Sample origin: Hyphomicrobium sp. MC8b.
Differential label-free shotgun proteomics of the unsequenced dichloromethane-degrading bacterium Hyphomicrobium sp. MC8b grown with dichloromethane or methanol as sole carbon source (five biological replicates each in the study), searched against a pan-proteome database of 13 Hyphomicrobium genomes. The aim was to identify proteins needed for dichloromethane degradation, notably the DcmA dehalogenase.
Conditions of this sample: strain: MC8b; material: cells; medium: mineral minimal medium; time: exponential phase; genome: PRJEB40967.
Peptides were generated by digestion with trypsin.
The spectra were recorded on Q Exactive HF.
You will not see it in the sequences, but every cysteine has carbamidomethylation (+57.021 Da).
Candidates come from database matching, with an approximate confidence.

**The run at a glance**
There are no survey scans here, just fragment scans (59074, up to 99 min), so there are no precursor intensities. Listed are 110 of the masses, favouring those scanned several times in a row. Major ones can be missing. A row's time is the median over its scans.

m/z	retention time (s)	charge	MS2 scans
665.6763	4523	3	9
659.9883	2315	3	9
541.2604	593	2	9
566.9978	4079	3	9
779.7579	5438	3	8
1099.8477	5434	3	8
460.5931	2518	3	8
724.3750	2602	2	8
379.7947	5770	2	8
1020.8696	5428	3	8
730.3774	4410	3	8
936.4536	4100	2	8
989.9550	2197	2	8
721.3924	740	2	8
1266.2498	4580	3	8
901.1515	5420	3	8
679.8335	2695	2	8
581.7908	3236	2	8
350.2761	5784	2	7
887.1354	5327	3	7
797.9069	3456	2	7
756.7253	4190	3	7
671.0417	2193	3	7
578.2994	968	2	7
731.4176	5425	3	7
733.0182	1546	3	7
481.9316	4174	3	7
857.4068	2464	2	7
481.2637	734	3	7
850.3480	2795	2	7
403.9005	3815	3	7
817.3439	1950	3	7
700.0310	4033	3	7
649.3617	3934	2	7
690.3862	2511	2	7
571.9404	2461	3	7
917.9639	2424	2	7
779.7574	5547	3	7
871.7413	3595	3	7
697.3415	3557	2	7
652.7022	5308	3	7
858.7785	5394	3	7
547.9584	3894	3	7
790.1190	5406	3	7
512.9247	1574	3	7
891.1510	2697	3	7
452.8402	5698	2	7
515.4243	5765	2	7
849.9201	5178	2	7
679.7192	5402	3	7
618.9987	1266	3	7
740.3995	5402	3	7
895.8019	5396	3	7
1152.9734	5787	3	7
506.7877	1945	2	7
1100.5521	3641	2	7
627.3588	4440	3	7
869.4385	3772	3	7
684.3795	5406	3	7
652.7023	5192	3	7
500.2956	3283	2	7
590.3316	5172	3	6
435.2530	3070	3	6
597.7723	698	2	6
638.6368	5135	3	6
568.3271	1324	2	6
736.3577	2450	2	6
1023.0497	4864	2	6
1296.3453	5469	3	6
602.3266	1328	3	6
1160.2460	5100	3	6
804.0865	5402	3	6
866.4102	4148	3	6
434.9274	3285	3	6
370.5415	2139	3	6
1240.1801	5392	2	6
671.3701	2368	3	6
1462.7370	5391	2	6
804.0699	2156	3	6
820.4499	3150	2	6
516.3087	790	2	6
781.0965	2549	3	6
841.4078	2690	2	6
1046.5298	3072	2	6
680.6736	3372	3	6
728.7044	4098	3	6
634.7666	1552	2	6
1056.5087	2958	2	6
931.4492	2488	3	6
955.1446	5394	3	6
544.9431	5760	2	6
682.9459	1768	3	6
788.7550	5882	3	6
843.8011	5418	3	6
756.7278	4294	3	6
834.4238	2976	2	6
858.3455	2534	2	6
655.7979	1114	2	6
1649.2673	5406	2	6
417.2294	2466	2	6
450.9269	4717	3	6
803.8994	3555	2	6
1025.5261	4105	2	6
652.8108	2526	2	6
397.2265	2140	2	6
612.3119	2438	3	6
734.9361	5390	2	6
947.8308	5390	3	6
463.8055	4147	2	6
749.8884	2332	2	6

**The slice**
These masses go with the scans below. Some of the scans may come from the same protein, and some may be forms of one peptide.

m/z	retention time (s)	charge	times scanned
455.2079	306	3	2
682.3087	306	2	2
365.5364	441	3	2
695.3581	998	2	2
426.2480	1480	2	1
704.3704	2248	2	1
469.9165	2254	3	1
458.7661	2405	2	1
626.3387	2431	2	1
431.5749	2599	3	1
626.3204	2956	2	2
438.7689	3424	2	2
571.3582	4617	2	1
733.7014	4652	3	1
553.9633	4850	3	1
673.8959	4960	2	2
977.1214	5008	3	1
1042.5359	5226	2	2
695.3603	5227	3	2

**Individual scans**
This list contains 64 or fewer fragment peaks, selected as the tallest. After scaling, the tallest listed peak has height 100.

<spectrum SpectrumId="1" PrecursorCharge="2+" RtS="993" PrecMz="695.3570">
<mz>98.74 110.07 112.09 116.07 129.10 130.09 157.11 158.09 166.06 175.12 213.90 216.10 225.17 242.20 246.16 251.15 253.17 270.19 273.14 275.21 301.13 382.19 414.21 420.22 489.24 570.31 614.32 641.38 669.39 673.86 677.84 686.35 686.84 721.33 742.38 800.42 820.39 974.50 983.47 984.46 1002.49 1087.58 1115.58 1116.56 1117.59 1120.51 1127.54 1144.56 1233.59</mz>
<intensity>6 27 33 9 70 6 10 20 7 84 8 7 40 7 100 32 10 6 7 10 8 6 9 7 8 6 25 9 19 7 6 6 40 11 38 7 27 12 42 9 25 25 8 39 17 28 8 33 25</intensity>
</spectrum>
Suggested sequence: RLHYVMTNEAR (very high)
From: Phosphoenolpyruvate carboxylase (SAMN04488557_3110, A0A1I7NRU6, Hyphomicrobium facile)
Peak assignments:
ion	m/z
y2	246.16
y1	175.12
y8	983.47
parent-NH3 2+	686.84
a9	1116.56
immonium R-NH3	112.09
b9	1144.56
LH internal	251.15
y9	1120.51
immonium H	110.07
y7	820.39
y10	1233.59
y1-NH3	158.09
b5	669.39
y6	721.33
y1-H2O	157.11
b2-NH3	253.17
LHY internal	414.21
y4	489.24
HY internal	301.13
b9-NH3	1127.54
b6	800.42
TN internal	216.10
a2	242.20
HY-CO internal	273.14
parent-H2O 2+	686.35
b4	570.31
b2	270.19

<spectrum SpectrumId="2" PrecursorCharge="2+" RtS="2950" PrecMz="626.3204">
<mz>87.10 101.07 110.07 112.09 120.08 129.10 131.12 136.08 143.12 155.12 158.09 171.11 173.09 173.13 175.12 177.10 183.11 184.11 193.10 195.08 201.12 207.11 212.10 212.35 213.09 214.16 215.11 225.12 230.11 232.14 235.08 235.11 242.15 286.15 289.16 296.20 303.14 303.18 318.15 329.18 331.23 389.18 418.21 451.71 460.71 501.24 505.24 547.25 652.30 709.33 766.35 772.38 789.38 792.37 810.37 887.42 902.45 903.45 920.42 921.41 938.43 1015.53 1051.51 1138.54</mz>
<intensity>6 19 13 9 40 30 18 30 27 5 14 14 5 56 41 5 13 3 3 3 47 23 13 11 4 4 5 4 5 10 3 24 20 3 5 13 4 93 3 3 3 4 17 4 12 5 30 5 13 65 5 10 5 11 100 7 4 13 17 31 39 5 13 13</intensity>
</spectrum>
Suggested sequence: LSIQTGFSDAGR (very high)
From: Phosphoenolpyruvate carboxylase (SAMN04488557_3110, A0A1I7NRU6, Hyphomicrobium facile)
Peak assignments:
ion	m/z
y8	810.37
y3	303.18
y7	709.33
a2	173.13
b2	201.12
y1	175.12
immonium F	120.08
y9	938.43
y9-NH3	921.41
y5	505.24
FS internal	235.11
FS-CO internal	207.11
IQ internal	242.15
immonium Q	101.07
y4	418.21
y9-H2O	920.42
y1-NH3	158.09
QT-H2O internal	212.10
y6	652.30
y10	1051.51
y11	1138.54
b3-H2O	296.20
b2-H2O	183.11
y9-H2O 2+	460.71
y8-H2O	792.37
y2	232.14
immonium R-NH3	112.09
y2-NH3	215.11
QT internal	230.11
IQ-CO internal	214.16
y6-NH3 2+	318.15
SIQ internal	329.18
y3-NH3	286.15

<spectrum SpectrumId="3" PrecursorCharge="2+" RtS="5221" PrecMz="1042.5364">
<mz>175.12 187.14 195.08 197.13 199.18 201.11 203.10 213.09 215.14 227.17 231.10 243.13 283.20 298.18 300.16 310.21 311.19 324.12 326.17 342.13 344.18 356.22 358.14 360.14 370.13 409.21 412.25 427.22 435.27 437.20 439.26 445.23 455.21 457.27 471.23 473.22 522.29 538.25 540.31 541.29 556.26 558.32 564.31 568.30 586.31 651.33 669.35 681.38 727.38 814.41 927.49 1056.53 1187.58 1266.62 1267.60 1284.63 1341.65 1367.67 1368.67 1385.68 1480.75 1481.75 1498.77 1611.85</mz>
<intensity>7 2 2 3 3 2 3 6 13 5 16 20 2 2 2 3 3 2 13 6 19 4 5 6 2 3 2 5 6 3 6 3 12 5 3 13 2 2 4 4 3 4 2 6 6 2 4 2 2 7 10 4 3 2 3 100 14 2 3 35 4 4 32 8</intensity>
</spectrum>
Suggested sequence: not identified

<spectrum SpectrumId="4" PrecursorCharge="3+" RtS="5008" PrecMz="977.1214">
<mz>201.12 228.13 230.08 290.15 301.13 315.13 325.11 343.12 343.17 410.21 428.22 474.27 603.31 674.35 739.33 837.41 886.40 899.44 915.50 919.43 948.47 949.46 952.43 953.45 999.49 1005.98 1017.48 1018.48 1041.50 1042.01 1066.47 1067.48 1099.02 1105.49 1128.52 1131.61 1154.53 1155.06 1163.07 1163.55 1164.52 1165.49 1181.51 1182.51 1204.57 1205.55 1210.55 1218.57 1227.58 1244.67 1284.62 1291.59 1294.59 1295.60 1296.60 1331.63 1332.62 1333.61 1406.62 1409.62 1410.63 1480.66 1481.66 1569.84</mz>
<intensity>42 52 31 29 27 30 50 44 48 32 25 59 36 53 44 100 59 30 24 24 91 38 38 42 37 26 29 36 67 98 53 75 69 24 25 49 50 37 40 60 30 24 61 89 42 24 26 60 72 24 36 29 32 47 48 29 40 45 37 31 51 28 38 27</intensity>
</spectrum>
Suggested sequence: ESGSIEQDADVVM[+15.9949]FVFREEYYIER at M+2 (high)
Peak assignments:
ion	m/z
y16 2+ 13C	1042.01
y14 2+	948.47
y19 2+	1227.58
y17 2+	1099.02
y16 2+	1041.50
y19-H2O 2+	1218.57
y18-NH3 2+	1154.53
b4-H2O	343.12
y18 2+	1163.07
y15 2+	1005.98

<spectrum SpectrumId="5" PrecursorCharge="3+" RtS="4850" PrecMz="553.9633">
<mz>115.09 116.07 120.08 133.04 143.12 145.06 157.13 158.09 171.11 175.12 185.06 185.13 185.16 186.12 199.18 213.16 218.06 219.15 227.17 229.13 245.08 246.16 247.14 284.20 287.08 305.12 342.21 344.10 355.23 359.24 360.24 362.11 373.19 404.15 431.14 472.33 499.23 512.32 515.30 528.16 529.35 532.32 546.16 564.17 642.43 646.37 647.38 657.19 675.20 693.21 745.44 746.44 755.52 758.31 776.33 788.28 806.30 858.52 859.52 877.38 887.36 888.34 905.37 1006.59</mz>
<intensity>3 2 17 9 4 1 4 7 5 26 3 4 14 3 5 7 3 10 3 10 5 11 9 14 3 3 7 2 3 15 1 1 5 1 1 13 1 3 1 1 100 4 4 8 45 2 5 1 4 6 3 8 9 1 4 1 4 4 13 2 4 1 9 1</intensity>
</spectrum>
Suggested sequence: IVCGSGSDELLGLLAR (very high)
From: Histidinol-phosphate aminotransferase (hisC, A0A1I7NQ58, Hyphomicrobium facile)
Peak assignments:
ion	m/z
y5	529.35
y6	642.43
y1	175.12
y3	359.24
a2	185.16
LLG internal	284.20
y4	472.33
y2	246.16
y2-NH3	229.13
b9	905.37
y7	755.52
immonium C(cam)	133.04
y1-NH3	158.09
b2	213.16
y3-NH3	342.21
LL-CO internal	199.18
DE internal	245.08
LG internal	171.11
b3	373.19
b8	776.33
LG-CO internal	143.12
b9-H2O	887.36
LA-CO internal	157.13
LA internal	185.13
CG internal	218.06
y5-NH3	512.32
GLLA internal	355.23
LL internal	227.17
b8-H2O	758.31
CGSG internal	362.11
GS internal	145.06
Probably mixed in: VFLVNPFIR, 2+, precursor 552.83. Ions: b2 247.14, y4 532.32, y5 646.37, y6 745.44, y7 858.52

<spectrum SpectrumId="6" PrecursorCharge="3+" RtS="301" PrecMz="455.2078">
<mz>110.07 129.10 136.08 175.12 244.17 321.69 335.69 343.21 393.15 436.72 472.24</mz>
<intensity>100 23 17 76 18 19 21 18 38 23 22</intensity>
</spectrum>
Suggested sequence: [-17.0265]-QGDHASDRGNPAR (high)
From: Phosphoenolpyruvate carboxylase (SAMN04488557_3110, A0A1I7NRU6, Hyphomicrobium facile)
Peak assignments:
ion	m/z
immonium H	110.07
y1	175.12
y8 2+	436.72
y9 2+	472.24
y6 2+	335.69
y3	343.21

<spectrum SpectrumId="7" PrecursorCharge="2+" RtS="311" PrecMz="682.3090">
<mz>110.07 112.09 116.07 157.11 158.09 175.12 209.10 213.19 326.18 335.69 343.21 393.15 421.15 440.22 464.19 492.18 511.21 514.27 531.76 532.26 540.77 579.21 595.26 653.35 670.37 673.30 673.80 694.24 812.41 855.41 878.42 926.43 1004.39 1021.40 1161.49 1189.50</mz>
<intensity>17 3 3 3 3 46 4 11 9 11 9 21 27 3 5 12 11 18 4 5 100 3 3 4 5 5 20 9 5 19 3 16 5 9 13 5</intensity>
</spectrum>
Same neutral mass as scan 6, in a different charge state and at about the same time. Shared peaks include that scan's y1, y3 and y6 2+.
Suggested sequence: [-17.0265]-QGDHASDRGNPAR (very high)
From: Phosphoenolpyruvate carboxylase (SAMN04488557_3110, A0A1I7NRU6, Hyphomicrobium facile)
Peak assignments:
ion	m/z
y10 2+	540.77
y1	175.12
b4	421.15
a4	393.15
parent-NH3 2+	673.80
y8-NH3	855.41
y5	514.27
immonium H	110.07
b5	492.18
y6 2+	335.69
b10 2+	511.21
y3	343.21
b7	694.24
y3-NH3	326.18
b10	1021.40
parent-H2O 2+	673.30
b12	1189.50
y10-NH3 2+	532.26
y6	670.37
a5	464.19
b10-NH3	1004.39
y10-H2O 2+	531.76
y6-NH3	653.35
HA internal	209.10
y1-NH3	158.09
b6	579.21
immonium R-NH3	112.09
y4-NH3	440.22
y1-H2O	157.11
b12 2+	595.26

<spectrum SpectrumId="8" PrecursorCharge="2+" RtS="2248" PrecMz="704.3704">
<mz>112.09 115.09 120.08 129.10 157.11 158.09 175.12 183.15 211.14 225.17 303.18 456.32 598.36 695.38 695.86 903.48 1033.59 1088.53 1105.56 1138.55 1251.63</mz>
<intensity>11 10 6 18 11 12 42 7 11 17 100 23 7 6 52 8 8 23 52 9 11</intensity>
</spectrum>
Compared with scan 2, this peptide measures about 156.10 Da heavier. Shared peaks include scan 2's y1, y3 and y11.
Suggested sequence: RLSIQTGFSDAGR (high)
From: Phosphoenolpyruvate carboxylase (SAMN04488557_3110, A0A1I7NRU6, Hyphomicrobium facile)
Peak assignments:
ion	m/z
y3	303.18
b10	1105.56
parent-NH3 2+	695.86
y1	175.12
b10-NH3	1088.53
y1-NH3	158.09
y12	1251.63
y1-H2O	157.11
immonium R-NH3	112.09
y11	1138.55
b5	598.36
immonium F	120.08

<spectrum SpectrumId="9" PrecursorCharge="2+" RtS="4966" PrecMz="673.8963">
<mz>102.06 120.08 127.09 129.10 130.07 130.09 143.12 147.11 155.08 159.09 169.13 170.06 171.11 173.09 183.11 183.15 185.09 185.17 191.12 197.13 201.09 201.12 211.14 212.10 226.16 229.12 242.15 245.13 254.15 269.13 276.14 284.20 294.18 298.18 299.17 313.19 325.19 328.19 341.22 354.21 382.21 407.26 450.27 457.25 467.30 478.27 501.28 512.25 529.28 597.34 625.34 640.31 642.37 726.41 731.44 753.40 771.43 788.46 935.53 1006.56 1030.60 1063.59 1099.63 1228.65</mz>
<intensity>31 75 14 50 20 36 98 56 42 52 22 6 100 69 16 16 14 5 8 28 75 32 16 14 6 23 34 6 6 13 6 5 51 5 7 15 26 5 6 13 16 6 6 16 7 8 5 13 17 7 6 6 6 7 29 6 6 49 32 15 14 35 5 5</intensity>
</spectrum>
Suggested sequence: AVLGAFGPNLLFK (very high)
From: Phosphoenolpyruvate carboxylase (SAMN04488557_3110, A0A1I7NRU6, Hyphomicrobium facile)
Peak assignments:
ion	m/z
b2	171.11
a2	143.12
immonium F	120.08
y1	147.11
y2	294.18
y1-H2O	129.10
y7	788.46
GP internal	155.08
y1-NH3	130.09
y10	1063.59
LGA internal	242.15
y8	935.53
y6	731.44
PNL internal	325.19
GPNL internal	382.21
y9	1006.56
PN internal	212.10
GP-CO internal	127.09
GPN internal	269.13
GAF internal	276.14
y7-NH3	771.43
b4	341.22
y3	407.26
b3	284.20

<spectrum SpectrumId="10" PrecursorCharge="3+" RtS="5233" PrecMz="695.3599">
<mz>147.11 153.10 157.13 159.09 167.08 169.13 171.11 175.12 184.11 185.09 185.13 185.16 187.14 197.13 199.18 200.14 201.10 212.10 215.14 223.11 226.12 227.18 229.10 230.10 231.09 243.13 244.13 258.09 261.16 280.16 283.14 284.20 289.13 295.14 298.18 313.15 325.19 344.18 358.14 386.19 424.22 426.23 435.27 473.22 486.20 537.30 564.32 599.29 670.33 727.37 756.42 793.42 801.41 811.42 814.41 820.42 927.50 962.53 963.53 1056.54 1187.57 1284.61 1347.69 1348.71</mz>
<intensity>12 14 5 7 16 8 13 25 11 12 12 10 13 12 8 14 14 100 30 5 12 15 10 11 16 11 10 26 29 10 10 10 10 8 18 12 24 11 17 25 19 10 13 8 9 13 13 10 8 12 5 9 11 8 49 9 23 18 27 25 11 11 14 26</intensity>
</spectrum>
Suggested sequence: LETEILTPMEISYE[+14.0157]FVR (very low)
From: Phosphoenolpyruvate carboxylase (SAMN04488557_3110, A0A1I7NRU6, Hyphomicrobium facile), if the peptide is right
Peak assignments:
ion	m/z
y6	814.41
a2	215.14
y8	1056.54
y1	175.12
y7	927.50
PME internal	358.14
y4	564.32
y5	727.37
b2	243.13
y9	1187.57
b3	344.18
y10	1284.61
b4	473.22

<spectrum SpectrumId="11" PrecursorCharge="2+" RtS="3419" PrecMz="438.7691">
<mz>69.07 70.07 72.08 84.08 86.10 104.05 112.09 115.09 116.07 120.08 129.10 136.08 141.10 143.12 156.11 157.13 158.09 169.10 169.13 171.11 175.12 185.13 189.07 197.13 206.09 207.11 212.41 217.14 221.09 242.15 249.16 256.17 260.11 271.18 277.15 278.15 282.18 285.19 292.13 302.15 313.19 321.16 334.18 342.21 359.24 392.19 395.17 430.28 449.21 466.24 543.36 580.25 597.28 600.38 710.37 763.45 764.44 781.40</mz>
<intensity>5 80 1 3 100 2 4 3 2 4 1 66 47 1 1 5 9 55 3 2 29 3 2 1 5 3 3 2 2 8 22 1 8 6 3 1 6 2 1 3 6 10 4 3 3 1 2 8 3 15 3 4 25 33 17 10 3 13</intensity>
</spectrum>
Suggested sequence: IYGLAALR (very high)
From: Histidinol-phosphate aminotransferase (hisC, A0A1I7NQ58, Hyphomicrobium facile)
Peak assignments:
ion	m/z
immonium L/I	86.10
immonium Y	136.08
y6	600.38
y1	175.12
a2	249.16
y7	763.45
y1-NH3	158.09
GLA internal	242.15
y4	430.28
GLAA internal	313.19
y2-NH3	271.18
LA-CO internal	157.13
b3	334.18
immonium R-NH3	112.09
y3	359.24
b2	277.15
LA internal	185.13
y3-NH3	342.21
y5	543.36
GL internal	171.11
YG internal	221.09
GL-CO internal	143.12
LAA internal	256.17

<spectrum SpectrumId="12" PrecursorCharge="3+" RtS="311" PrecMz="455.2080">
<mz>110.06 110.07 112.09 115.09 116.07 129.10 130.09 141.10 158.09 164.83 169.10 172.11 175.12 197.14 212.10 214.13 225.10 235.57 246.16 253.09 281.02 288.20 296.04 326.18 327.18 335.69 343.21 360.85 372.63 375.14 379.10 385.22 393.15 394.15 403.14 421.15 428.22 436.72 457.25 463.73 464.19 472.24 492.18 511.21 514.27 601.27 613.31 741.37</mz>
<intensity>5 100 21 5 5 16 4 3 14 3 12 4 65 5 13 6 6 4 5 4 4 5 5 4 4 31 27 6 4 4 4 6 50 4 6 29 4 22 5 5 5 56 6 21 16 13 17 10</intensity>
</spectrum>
The same precursor as scan 6 and at about the same time. Shared peaks include that scan's y1, y3, y6 2+, y8 2+ and y9 2+.
Suggested sequence: [-17.0265]-QGDHASDRGNPAR (very high)
From: Phosphoenolpyruvate carboxylase (SAMN04488557_3110, A0A1I7NRU6, Hyphomicrobium facile)
Peak assignments:
ion	m/z
immonium H	110.07
y1	175.12
y9 2+	472.24
a4	393.15
y6 2+	335.69
b4	421.15
y3	343.21
y8 2+	436.72
immonium R-NH3	112.09
b10 2+	511.21
y5	514.27
y1-NH3	158.09
NP internal	212.10
PA internal	169.10
DH-CO internal	225.10
b5	492.18
y10 3+	360.85
b4-H2O	403.14
y2	246.16
y9-NH3 2+	463.73
y4	457.25
a5	464.19
y3 2+	172.11
DH internal	253.09
y6-NH3 2+	327.18
y3-NH3	326.18
PA-CO internal	141.10

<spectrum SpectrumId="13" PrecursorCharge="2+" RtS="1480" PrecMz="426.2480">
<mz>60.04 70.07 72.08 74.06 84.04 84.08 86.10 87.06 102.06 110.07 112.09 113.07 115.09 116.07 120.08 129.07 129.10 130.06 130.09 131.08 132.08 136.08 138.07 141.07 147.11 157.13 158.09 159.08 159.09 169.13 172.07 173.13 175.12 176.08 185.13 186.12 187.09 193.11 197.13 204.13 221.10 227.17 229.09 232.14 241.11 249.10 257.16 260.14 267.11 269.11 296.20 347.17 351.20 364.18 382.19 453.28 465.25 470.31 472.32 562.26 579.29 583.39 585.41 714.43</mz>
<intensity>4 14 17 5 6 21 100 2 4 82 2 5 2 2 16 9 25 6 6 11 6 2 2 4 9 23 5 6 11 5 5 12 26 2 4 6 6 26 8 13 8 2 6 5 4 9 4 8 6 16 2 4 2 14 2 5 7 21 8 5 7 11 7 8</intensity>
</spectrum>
Suggested sequence: HMIPVVR (high)
From: Chromosome partitioning protein ParB (SAMN04488557_1594, A0A1I7NCM6, Hyphomicrobium facile)
Peak assignments:
ion	m/z
immonium L/I	86.10
immonium H	110.07
y1	175.12
y4	470.31
immonium V	72.08
b2	269.11
b3-H2O	364.18
immonium P	70.07
y5	583.39
y6	714.43
PV internal	197.13
y4-NH3	453.28
y1-NH3	158.09
PV-CO internal	169.13
y2-NH3	257.16
a2	241.11
b3	382.19
immonium R-NH3	112.09
PVV internal	296.20

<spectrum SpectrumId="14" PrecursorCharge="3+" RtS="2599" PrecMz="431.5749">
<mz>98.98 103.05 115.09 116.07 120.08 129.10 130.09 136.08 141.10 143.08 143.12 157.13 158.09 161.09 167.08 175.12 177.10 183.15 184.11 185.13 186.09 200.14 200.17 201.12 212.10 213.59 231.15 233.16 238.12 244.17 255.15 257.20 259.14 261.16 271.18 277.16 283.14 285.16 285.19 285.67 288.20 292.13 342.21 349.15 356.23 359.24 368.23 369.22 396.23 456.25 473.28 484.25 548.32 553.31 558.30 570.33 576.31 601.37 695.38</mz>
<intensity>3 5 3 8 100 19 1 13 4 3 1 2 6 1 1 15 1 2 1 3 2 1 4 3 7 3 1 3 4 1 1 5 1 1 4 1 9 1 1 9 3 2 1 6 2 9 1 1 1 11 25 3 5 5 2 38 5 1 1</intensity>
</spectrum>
Suggested sequence: KVGAYGFPNALR (very high)
From: Histidinol-phosphate aminotransferase (hisC, A0A1I7NQ58, Hyphomicrobium facile)
Peak assignments:
ion	m/z
immonium F	120.08
y5	570.33
y4	473.28
y1	175.12
immonium Y	136.08
y4-NH3	456.25
y3	359.24
PNA internal	283.14
y5 2+	285.67
PN internal	212.10
y1-NH3	158.09
GAYG internal	349.15
y5-NH3	553.31
b6	576.31
a6	548.32
a3	257.20
y2-NH3	271.18
a2	200.17
AL internal	185.13
y2	288.20
b4	356.23
NA internal	186.09
AL-CO internal	157.13
GAY internal	292.13
b6-H2O	558.30
y5-NH3 2+	277.16
PNAL internal	396.23
y3-NH3	342.21
PN-CO internal	184.11
b3	285.19

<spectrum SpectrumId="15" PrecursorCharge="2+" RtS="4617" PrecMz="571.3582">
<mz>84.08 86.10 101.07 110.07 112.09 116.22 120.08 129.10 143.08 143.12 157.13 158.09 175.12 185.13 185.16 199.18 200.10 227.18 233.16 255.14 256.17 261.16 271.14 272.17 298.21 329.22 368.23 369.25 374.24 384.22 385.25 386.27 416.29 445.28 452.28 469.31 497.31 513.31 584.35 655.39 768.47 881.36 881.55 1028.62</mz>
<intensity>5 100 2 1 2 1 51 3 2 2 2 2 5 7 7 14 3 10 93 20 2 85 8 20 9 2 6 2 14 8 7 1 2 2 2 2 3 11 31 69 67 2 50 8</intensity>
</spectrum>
Suggested sequence: IFILAAQLPR (very high)
From: Phosphoenolpyruvate carboxylase (SAMN04488557_3110, A0A1I7NRU6, Hyphomicrobium facile)
Peak assignments:
ion	m/z
immonium L/I	86.10
a2	233.16
b2	261.16
y6	655.39
y7	768.47
immonium F	120.08
y8	881.55
y5	584.35
y2-NH3	255.14
y2	272.17
b3	374.24
IL-CO internal	199.18
y4	513.31
IL internal	227.18
ILA internal	298.21
y9	1028.62
LAAQ internal	384.22
AAQ internal	271.14
y3	385.25
LA internal	185.13
y3-NH3	368.23
y1	175.12
AQ internal	200.10
immonium Q	101.07
AA internal	143.08
LA-CO internal	157.13
y1-NH3	158.09
ILAA internal	369.25
FILA internal	445.28
b4-H2O	469.31
LAA internal	256.17
immonium R-NH3	112.09

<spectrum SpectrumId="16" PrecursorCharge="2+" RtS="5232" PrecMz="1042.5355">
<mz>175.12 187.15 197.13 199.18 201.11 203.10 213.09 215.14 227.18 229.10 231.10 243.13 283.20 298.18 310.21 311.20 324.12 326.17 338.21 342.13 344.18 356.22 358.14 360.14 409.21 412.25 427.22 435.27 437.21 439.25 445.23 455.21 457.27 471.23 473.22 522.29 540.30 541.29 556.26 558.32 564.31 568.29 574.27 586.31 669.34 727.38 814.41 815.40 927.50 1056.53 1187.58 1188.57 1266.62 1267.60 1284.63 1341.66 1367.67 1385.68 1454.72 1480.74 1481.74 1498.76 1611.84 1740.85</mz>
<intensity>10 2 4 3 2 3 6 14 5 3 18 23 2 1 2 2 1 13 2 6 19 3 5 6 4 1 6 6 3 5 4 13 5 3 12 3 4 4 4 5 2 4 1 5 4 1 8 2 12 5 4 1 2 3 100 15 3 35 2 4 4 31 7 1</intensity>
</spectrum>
Suggested sequence: LETEILTPMEISYE[+14.0157]FVR (moderate); alternatively LETEILTPMEISYEFVR[+14.0157] (very low)
From: Phosphoenolpyruvate carboxylase (SAMN04488557_3110, A0A1I7NRU6, Hyphomicrobium facile), if the peptide is right
Peak assignments for the first candidate:
ion	m/z
y10	1284.63
y11	1385.68
y12	1498.76
b2	243.13
b3	344.18
ET internal	231.10
a2	215.14
b3-H2O	326.17
b4-H2O	455.21
b4	473.22
y7	927.50
y1	175.12
y6	814.41
y13	1611.84
ETE internal	360.14
ET-H2O internal	213.09
ETE-H2O internal	342.13
IL internal	227.18
b5	586.31
TEIL internal	457.27
PME internal	358.14
y8	1056.53
b5-H2O	568.29
y9	1187.58
y12-NH3	1481.74
y12-H2O	1480.74
a4	445.23
PMEI internal	471.23
PM internal	229.10
EIL internal	356.22
IL-CO internal	199.18
ET-CO internal	203.10
y10-NH3	1267.60
y11-H2O	1367.67
y10-H2O	1266.62
EIL-H2O internal	338.21
y4	564.31
PM-CO internal	201.11
y5	727.38

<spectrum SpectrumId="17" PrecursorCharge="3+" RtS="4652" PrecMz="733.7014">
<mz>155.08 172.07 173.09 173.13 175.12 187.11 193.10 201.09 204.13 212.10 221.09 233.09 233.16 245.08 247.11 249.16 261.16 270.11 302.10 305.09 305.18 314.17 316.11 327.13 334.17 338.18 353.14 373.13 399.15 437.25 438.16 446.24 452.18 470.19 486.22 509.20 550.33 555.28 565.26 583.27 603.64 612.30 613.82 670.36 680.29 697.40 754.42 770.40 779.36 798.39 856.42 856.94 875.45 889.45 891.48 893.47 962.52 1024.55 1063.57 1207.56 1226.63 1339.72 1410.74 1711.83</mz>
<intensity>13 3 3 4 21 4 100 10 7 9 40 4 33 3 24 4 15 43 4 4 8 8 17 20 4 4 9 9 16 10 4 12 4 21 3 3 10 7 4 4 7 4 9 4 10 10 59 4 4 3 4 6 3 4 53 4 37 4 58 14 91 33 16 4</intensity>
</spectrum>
Suggested sequence: GYLGPGDEAIYTAHGFLVYR (very high)
From: Histidinol-phosphate aminotransferase (hisC, A0A1I7NQ58, Hyphomicrobium facile)
Peak assignments:
ion	m/z
a2	193.10
y10	1226.63
y6	754.42
y9	1063.57
y7	891.48
PGD internal	270.11
b2	221.09
y8	962.52
y11	1339.72
FL-CO internal	233.16
y1	175.12
PGDEA internal	470.19
GPGD internal	327.13
DEA internal	316.11
PGDE internal	399.15
y12	1410.74
FL internal	261.16
GP internal	155.08
y7 2+	446.24
y5	697.40
y4	550.33
y3	437.25
EA internal	201.09
GDEA internal	373.13
y10 2+	613.82
GPG internal	212.10
EAI internal	314.17
y13 2+	770.40
PGDEAI internal	583.27
y15	1711.83
b3	334.17
y2	338.18
GDE internal	302.10
y11 2+	670.36
y15 2+	856.42
TA internal	173.09
DE internal	245.08

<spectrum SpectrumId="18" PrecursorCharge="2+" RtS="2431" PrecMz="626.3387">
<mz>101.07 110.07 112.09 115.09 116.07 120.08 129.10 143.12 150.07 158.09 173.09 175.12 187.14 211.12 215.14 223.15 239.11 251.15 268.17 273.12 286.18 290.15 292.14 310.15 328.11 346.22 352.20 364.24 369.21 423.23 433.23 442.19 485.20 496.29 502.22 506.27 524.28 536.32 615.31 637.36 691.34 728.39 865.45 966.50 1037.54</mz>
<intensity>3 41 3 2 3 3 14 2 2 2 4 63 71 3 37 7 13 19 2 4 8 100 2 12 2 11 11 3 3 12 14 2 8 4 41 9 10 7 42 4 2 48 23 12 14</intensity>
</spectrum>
Suggested sequence: TLATHLLPDDR (very high)
From: Phosphoenolpyruvate carboxylase (SAMN04488557_3110, A0A1I7NRU6, Hyphomicrobium facile)
Peak assignments:
ion	m/z
y2	290.15
a2	187.14
y1	175.12
y6	728.39
y5	615.31
y4	502.22
immonium H	110.07
b2	215.14
y7	865.45
HL internal	251.15
y9	1037.54
y7 2+	433.23
TH internal	239.11
y8	966.50
LATH internal	423.23
ATH internal	310.15
THL internal	352.20
b5	524.28
b5-H2O	506.27
b3	286.18
y4-NH3	485.20
HL-CO internal	223.15
a5	496.29
b6	637.36
y2-NH3	273.12
AT internal	173.09
immonium R-NH3	112.09
TH-CO internal	211.12
b4-H2O	369.21
HLL internal	364.24
y1-NH3	158.09
PDD internal	328.11
b3-H2O	268.17

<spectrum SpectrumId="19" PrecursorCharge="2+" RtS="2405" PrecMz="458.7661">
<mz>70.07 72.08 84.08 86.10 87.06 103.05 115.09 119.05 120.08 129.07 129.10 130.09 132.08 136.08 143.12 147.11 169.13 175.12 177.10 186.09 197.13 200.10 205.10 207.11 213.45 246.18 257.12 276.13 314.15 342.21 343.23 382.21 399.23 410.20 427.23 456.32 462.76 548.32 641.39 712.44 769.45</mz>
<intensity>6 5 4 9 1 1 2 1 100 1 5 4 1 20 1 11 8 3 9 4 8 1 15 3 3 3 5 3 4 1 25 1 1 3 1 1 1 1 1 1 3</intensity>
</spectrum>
Suggested sequence: FGAANLPVK (very high)
From: Phosphoenolpyruvate carboxylase (SAMN04488557_3110, A0A1I7NRU6, Hyphomicrobium facile)
Peak assignments:
ion	m/z
immonium F	120.08
y3	343.23
b2	205.10
y1	147.11
immonium L/I	86.10
a2	177.10
PV internal	197.13
PV-CO internal	169.13
immonium P	70.07
immonium V	72.08
y1-H2O	129.10
AAN internal	257.12
GAAN internal	314.15
y1-NH3	130.09
AN internal	186.09
immonium K-NH3	84.08
y2	246.18
y8	769.45
b3	276.13
y6	641.39
immonium N	87.06
GA internal	129.07
GAA internal	200.10
y7	712.44
y4	456.32

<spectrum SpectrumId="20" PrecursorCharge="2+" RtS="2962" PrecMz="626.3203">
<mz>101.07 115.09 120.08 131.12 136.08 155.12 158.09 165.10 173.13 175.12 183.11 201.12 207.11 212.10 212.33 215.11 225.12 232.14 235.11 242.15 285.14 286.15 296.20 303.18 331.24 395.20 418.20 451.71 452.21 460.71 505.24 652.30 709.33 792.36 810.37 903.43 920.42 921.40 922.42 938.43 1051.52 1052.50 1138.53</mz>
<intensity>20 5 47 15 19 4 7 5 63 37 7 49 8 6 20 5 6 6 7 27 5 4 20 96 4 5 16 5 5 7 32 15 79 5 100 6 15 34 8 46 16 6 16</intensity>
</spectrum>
Same precursor as scan 2 and at about the same time. Shared peaks include scan 2's y4, y5, y6, y7, y8, y9, y10 and y11.
Suggested sequence: LSIQTGFSDAGR (very high)
From: Phosphoenolpyruvate carboxylase (SAMN04488557_3110, A0A1I7NRU6, Hyphomicrobium facile)
Peak assignments:
ion	m/z
y8	810.37
y3	303.18
y7	709.33
a2	173.13
b2	201.12
immonium F	120.08
y9	938.43
y1	175.12
y9-NH3	921.40
y5	505.24
IQ internal	242.15
b3-H2O	296.20
immonium Q	101.07
y10	1051.52
y4	418.20
y11	1138.53
y9-H2O	920.42
y6	652.30
FS-CO internal	207.11
b2-H2O	183.11
FS internal	235.11
y9-H2O 2+	460.71
y1-NH3	158.09
y2	232.14
y8-H2O	792.36
y2-NH3	215.11
y3-NH3	286.15

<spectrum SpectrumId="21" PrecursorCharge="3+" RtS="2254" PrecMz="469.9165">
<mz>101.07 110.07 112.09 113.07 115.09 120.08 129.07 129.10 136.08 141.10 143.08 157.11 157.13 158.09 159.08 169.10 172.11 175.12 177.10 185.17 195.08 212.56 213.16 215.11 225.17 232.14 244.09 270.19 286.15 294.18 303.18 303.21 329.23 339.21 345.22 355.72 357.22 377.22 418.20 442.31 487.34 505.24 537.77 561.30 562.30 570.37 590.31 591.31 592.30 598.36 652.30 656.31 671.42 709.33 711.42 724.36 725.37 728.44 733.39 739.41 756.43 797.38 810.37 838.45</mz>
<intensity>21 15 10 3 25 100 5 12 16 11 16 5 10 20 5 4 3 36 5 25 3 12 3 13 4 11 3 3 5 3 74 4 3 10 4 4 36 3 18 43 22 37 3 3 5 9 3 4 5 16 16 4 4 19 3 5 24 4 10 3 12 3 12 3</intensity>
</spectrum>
Same neutral mass as scan 8, at another charge and at about the same time. Recurring here: that scan's b5, y1 and y3.
Suggested sequence: RLSIQTGFSDAGR (very high)
From: Phosphoenolpyruvate carboxylase (SAMN04488557_3110, A0A1I7NRU6, Hyphomicrobium facile)
Peak assignments:
ion	m/z
immonium F	120.08
y3	303.18
y5	505.24
b3	357.22
y1	175.12
immonium Q	101.07
y1-NH3	158.09
y7	709.33
y4	418.20
b5	598.36
y6	652.30
y2-NH3	215.11
y8	810.37
b7	756.43
y2	232.14
b3-H2O	339.21
immonium R-NH3	112.09
a5	570.37
y3-NH3	286.15
TG internal	159.08
AG internal	129.07
y1-H2O	157.11
a7	728.44
DAG internal	244.09
b2	270.19
a3	329.23
b7-NH3	739.41

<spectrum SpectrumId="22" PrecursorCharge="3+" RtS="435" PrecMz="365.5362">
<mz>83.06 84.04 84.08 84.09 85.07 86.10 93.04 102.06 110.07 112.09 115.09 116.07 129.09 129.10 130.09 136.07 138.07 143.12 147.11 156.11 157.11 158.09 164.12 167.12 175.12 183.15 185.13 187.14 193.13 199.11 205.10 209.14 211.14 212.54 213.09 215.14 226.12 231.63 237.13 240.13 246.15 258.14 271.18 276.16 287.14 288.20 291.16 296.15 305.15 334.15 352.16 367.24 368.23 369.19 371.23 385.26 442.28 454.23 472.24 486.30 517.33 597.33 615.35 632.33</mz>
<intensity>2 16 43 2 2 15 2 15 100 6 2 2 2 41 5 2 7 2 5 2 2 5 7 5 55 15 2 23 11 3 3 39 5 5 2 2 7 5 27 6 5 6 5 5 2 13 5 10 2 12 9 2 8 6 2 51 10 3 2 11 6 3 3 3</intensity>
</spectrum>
Suggested sequence: HVDKETPIR (very high)
From: Phosphoenolpyruvate carboxylase (SAMN04488557_3110, A0A1I7NRU6, Hyphomicrobium facile)
Peak assignments:
ion	m/z
immonium H	110.07
y1	175.12
y3	385.26
immonium K-NH3	84.08
a2	209.14
b2	237.13
immonium E-H2O	84.04
PI-CO internal	183.15
immonium E	102.06
immonium L/I	86.10
y2	288.20
b3-H2O	334.15
y4	486.30
y3 2+	193.13
b5-H2O 2+	296.15
b3	352.16
y3-NH3	368.23
KE-H2O internal	240.13
KE internal	258.14
immonium R-NH3	112.09
y1-NH3	158.09
b4-H2O 2+	231.63
PI internal	211.14
y2-NH3	271.18
TP internal	199.11
y5	615.35
y5-H2O	597.33
y3-H2O	367.24
y1-H2O	157.11
VDKE internal	472.24
b5 2+	305.15

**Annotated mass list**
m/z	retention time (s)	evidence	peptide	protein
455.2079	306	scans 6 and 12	[-17.0265]-QGDHASDRGNPAR	Phosphoenolpyruvate carboxylase (A0A1I7NRU6)
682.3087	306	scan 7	[-17.0265]-QGDHASDRGNPAR	Phosphoenolpyruvate carboxylase (A0A1I7NRU6)
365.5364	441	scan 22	HVDKETPIR	Phosphoenolpyruvate carboxylase (A0A1I7NRU6)
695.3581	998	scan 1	RLHYVMTNEAR	Phosphoenolpyruvate carboxylase (A0A1I7NRU6)
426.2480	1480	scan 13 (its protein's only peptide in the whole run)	HMIPVVR	Chromosome partitioning protein ParB (A0A1I7NCM6) (rests on one peptide)
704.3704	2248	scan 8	RLSIQTGFSDAGR	Phosphoenolpyruvate carboxylase (A0A1I7NRU6)
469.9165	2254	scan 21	RLSIQTGFSDAGR	Phosphoenolpyruvate carboxylase (A0A1I7NRU6)
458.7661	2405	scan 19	FGAANLPVK	Phosphoenolpyruvate carboxylase (A0A1I7NRU6)
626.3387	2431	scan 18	TLATHLLPDDR	Phosphoenolpyruvate carboxylase (A0A1I7NRU6)
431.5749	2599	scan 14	KVGAYGFPNALR	hisC
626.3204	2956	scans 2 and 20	LSIQTGFSDAGR	Phosphoenolpyruvate carboxylase (A0A1I7NRU6)
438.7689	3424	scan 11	IYGLAALR	hisC
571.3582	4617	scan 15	IFILAAQLPR	Phosphoenolpyruvate carboxylase (A0A1I7NRU6)
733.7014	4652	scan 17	GYLGPGDEAIYTAHGFLVYR	hisC
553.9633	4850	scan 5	IVCGSGSDELLGLLAR	hisC
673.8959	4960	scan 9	AVLGAFGPNLLFK	Phosphoenolpyruvate carboxylase (A0A1I7NRU6)
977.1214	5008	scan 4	ESGSIEQDADVVM[+15.9949]FVFREEYYIER at M+2	-
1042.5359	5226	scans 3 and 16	LETEILTPMEISYE[+14.0157]FVR (uncertain)	Phosphoenolpyruvate carboxylase (A0A1I7NRU6), if the peptide is right
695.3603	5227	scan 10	LETEILTPMEISYE[+14.0157]FVR (only a guess)	Phosphoenolpyruvate carboxylase (A0A1I7NRU6), if the peptide is right

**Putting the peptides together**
- Scans 1, 2, 6, 7, 8, 9, 12, 15, 18, 19, 20, 21 and 22: 9 peptides of Phosphoenolpyruvate carboxylase (SAMN04488557_3110, A0A1I7NRU6, Hyphomicrobium facile). These scans cover residues 429-437, 502-514, 568-578, 581-589, 659-671, 680-692, 785-795 and 849-858 of its 949 residues. Scans 10 and 16 may belong here too.
- Scans 5, 11, 14 and 17: 4 peptides of Histidinol-phosphate aminotransferase (hisC, A0A1I7NQ58, Hyphomicrobium facile). These scans cover residues 84-119, 223-230 and 332-343 of its 367 residues.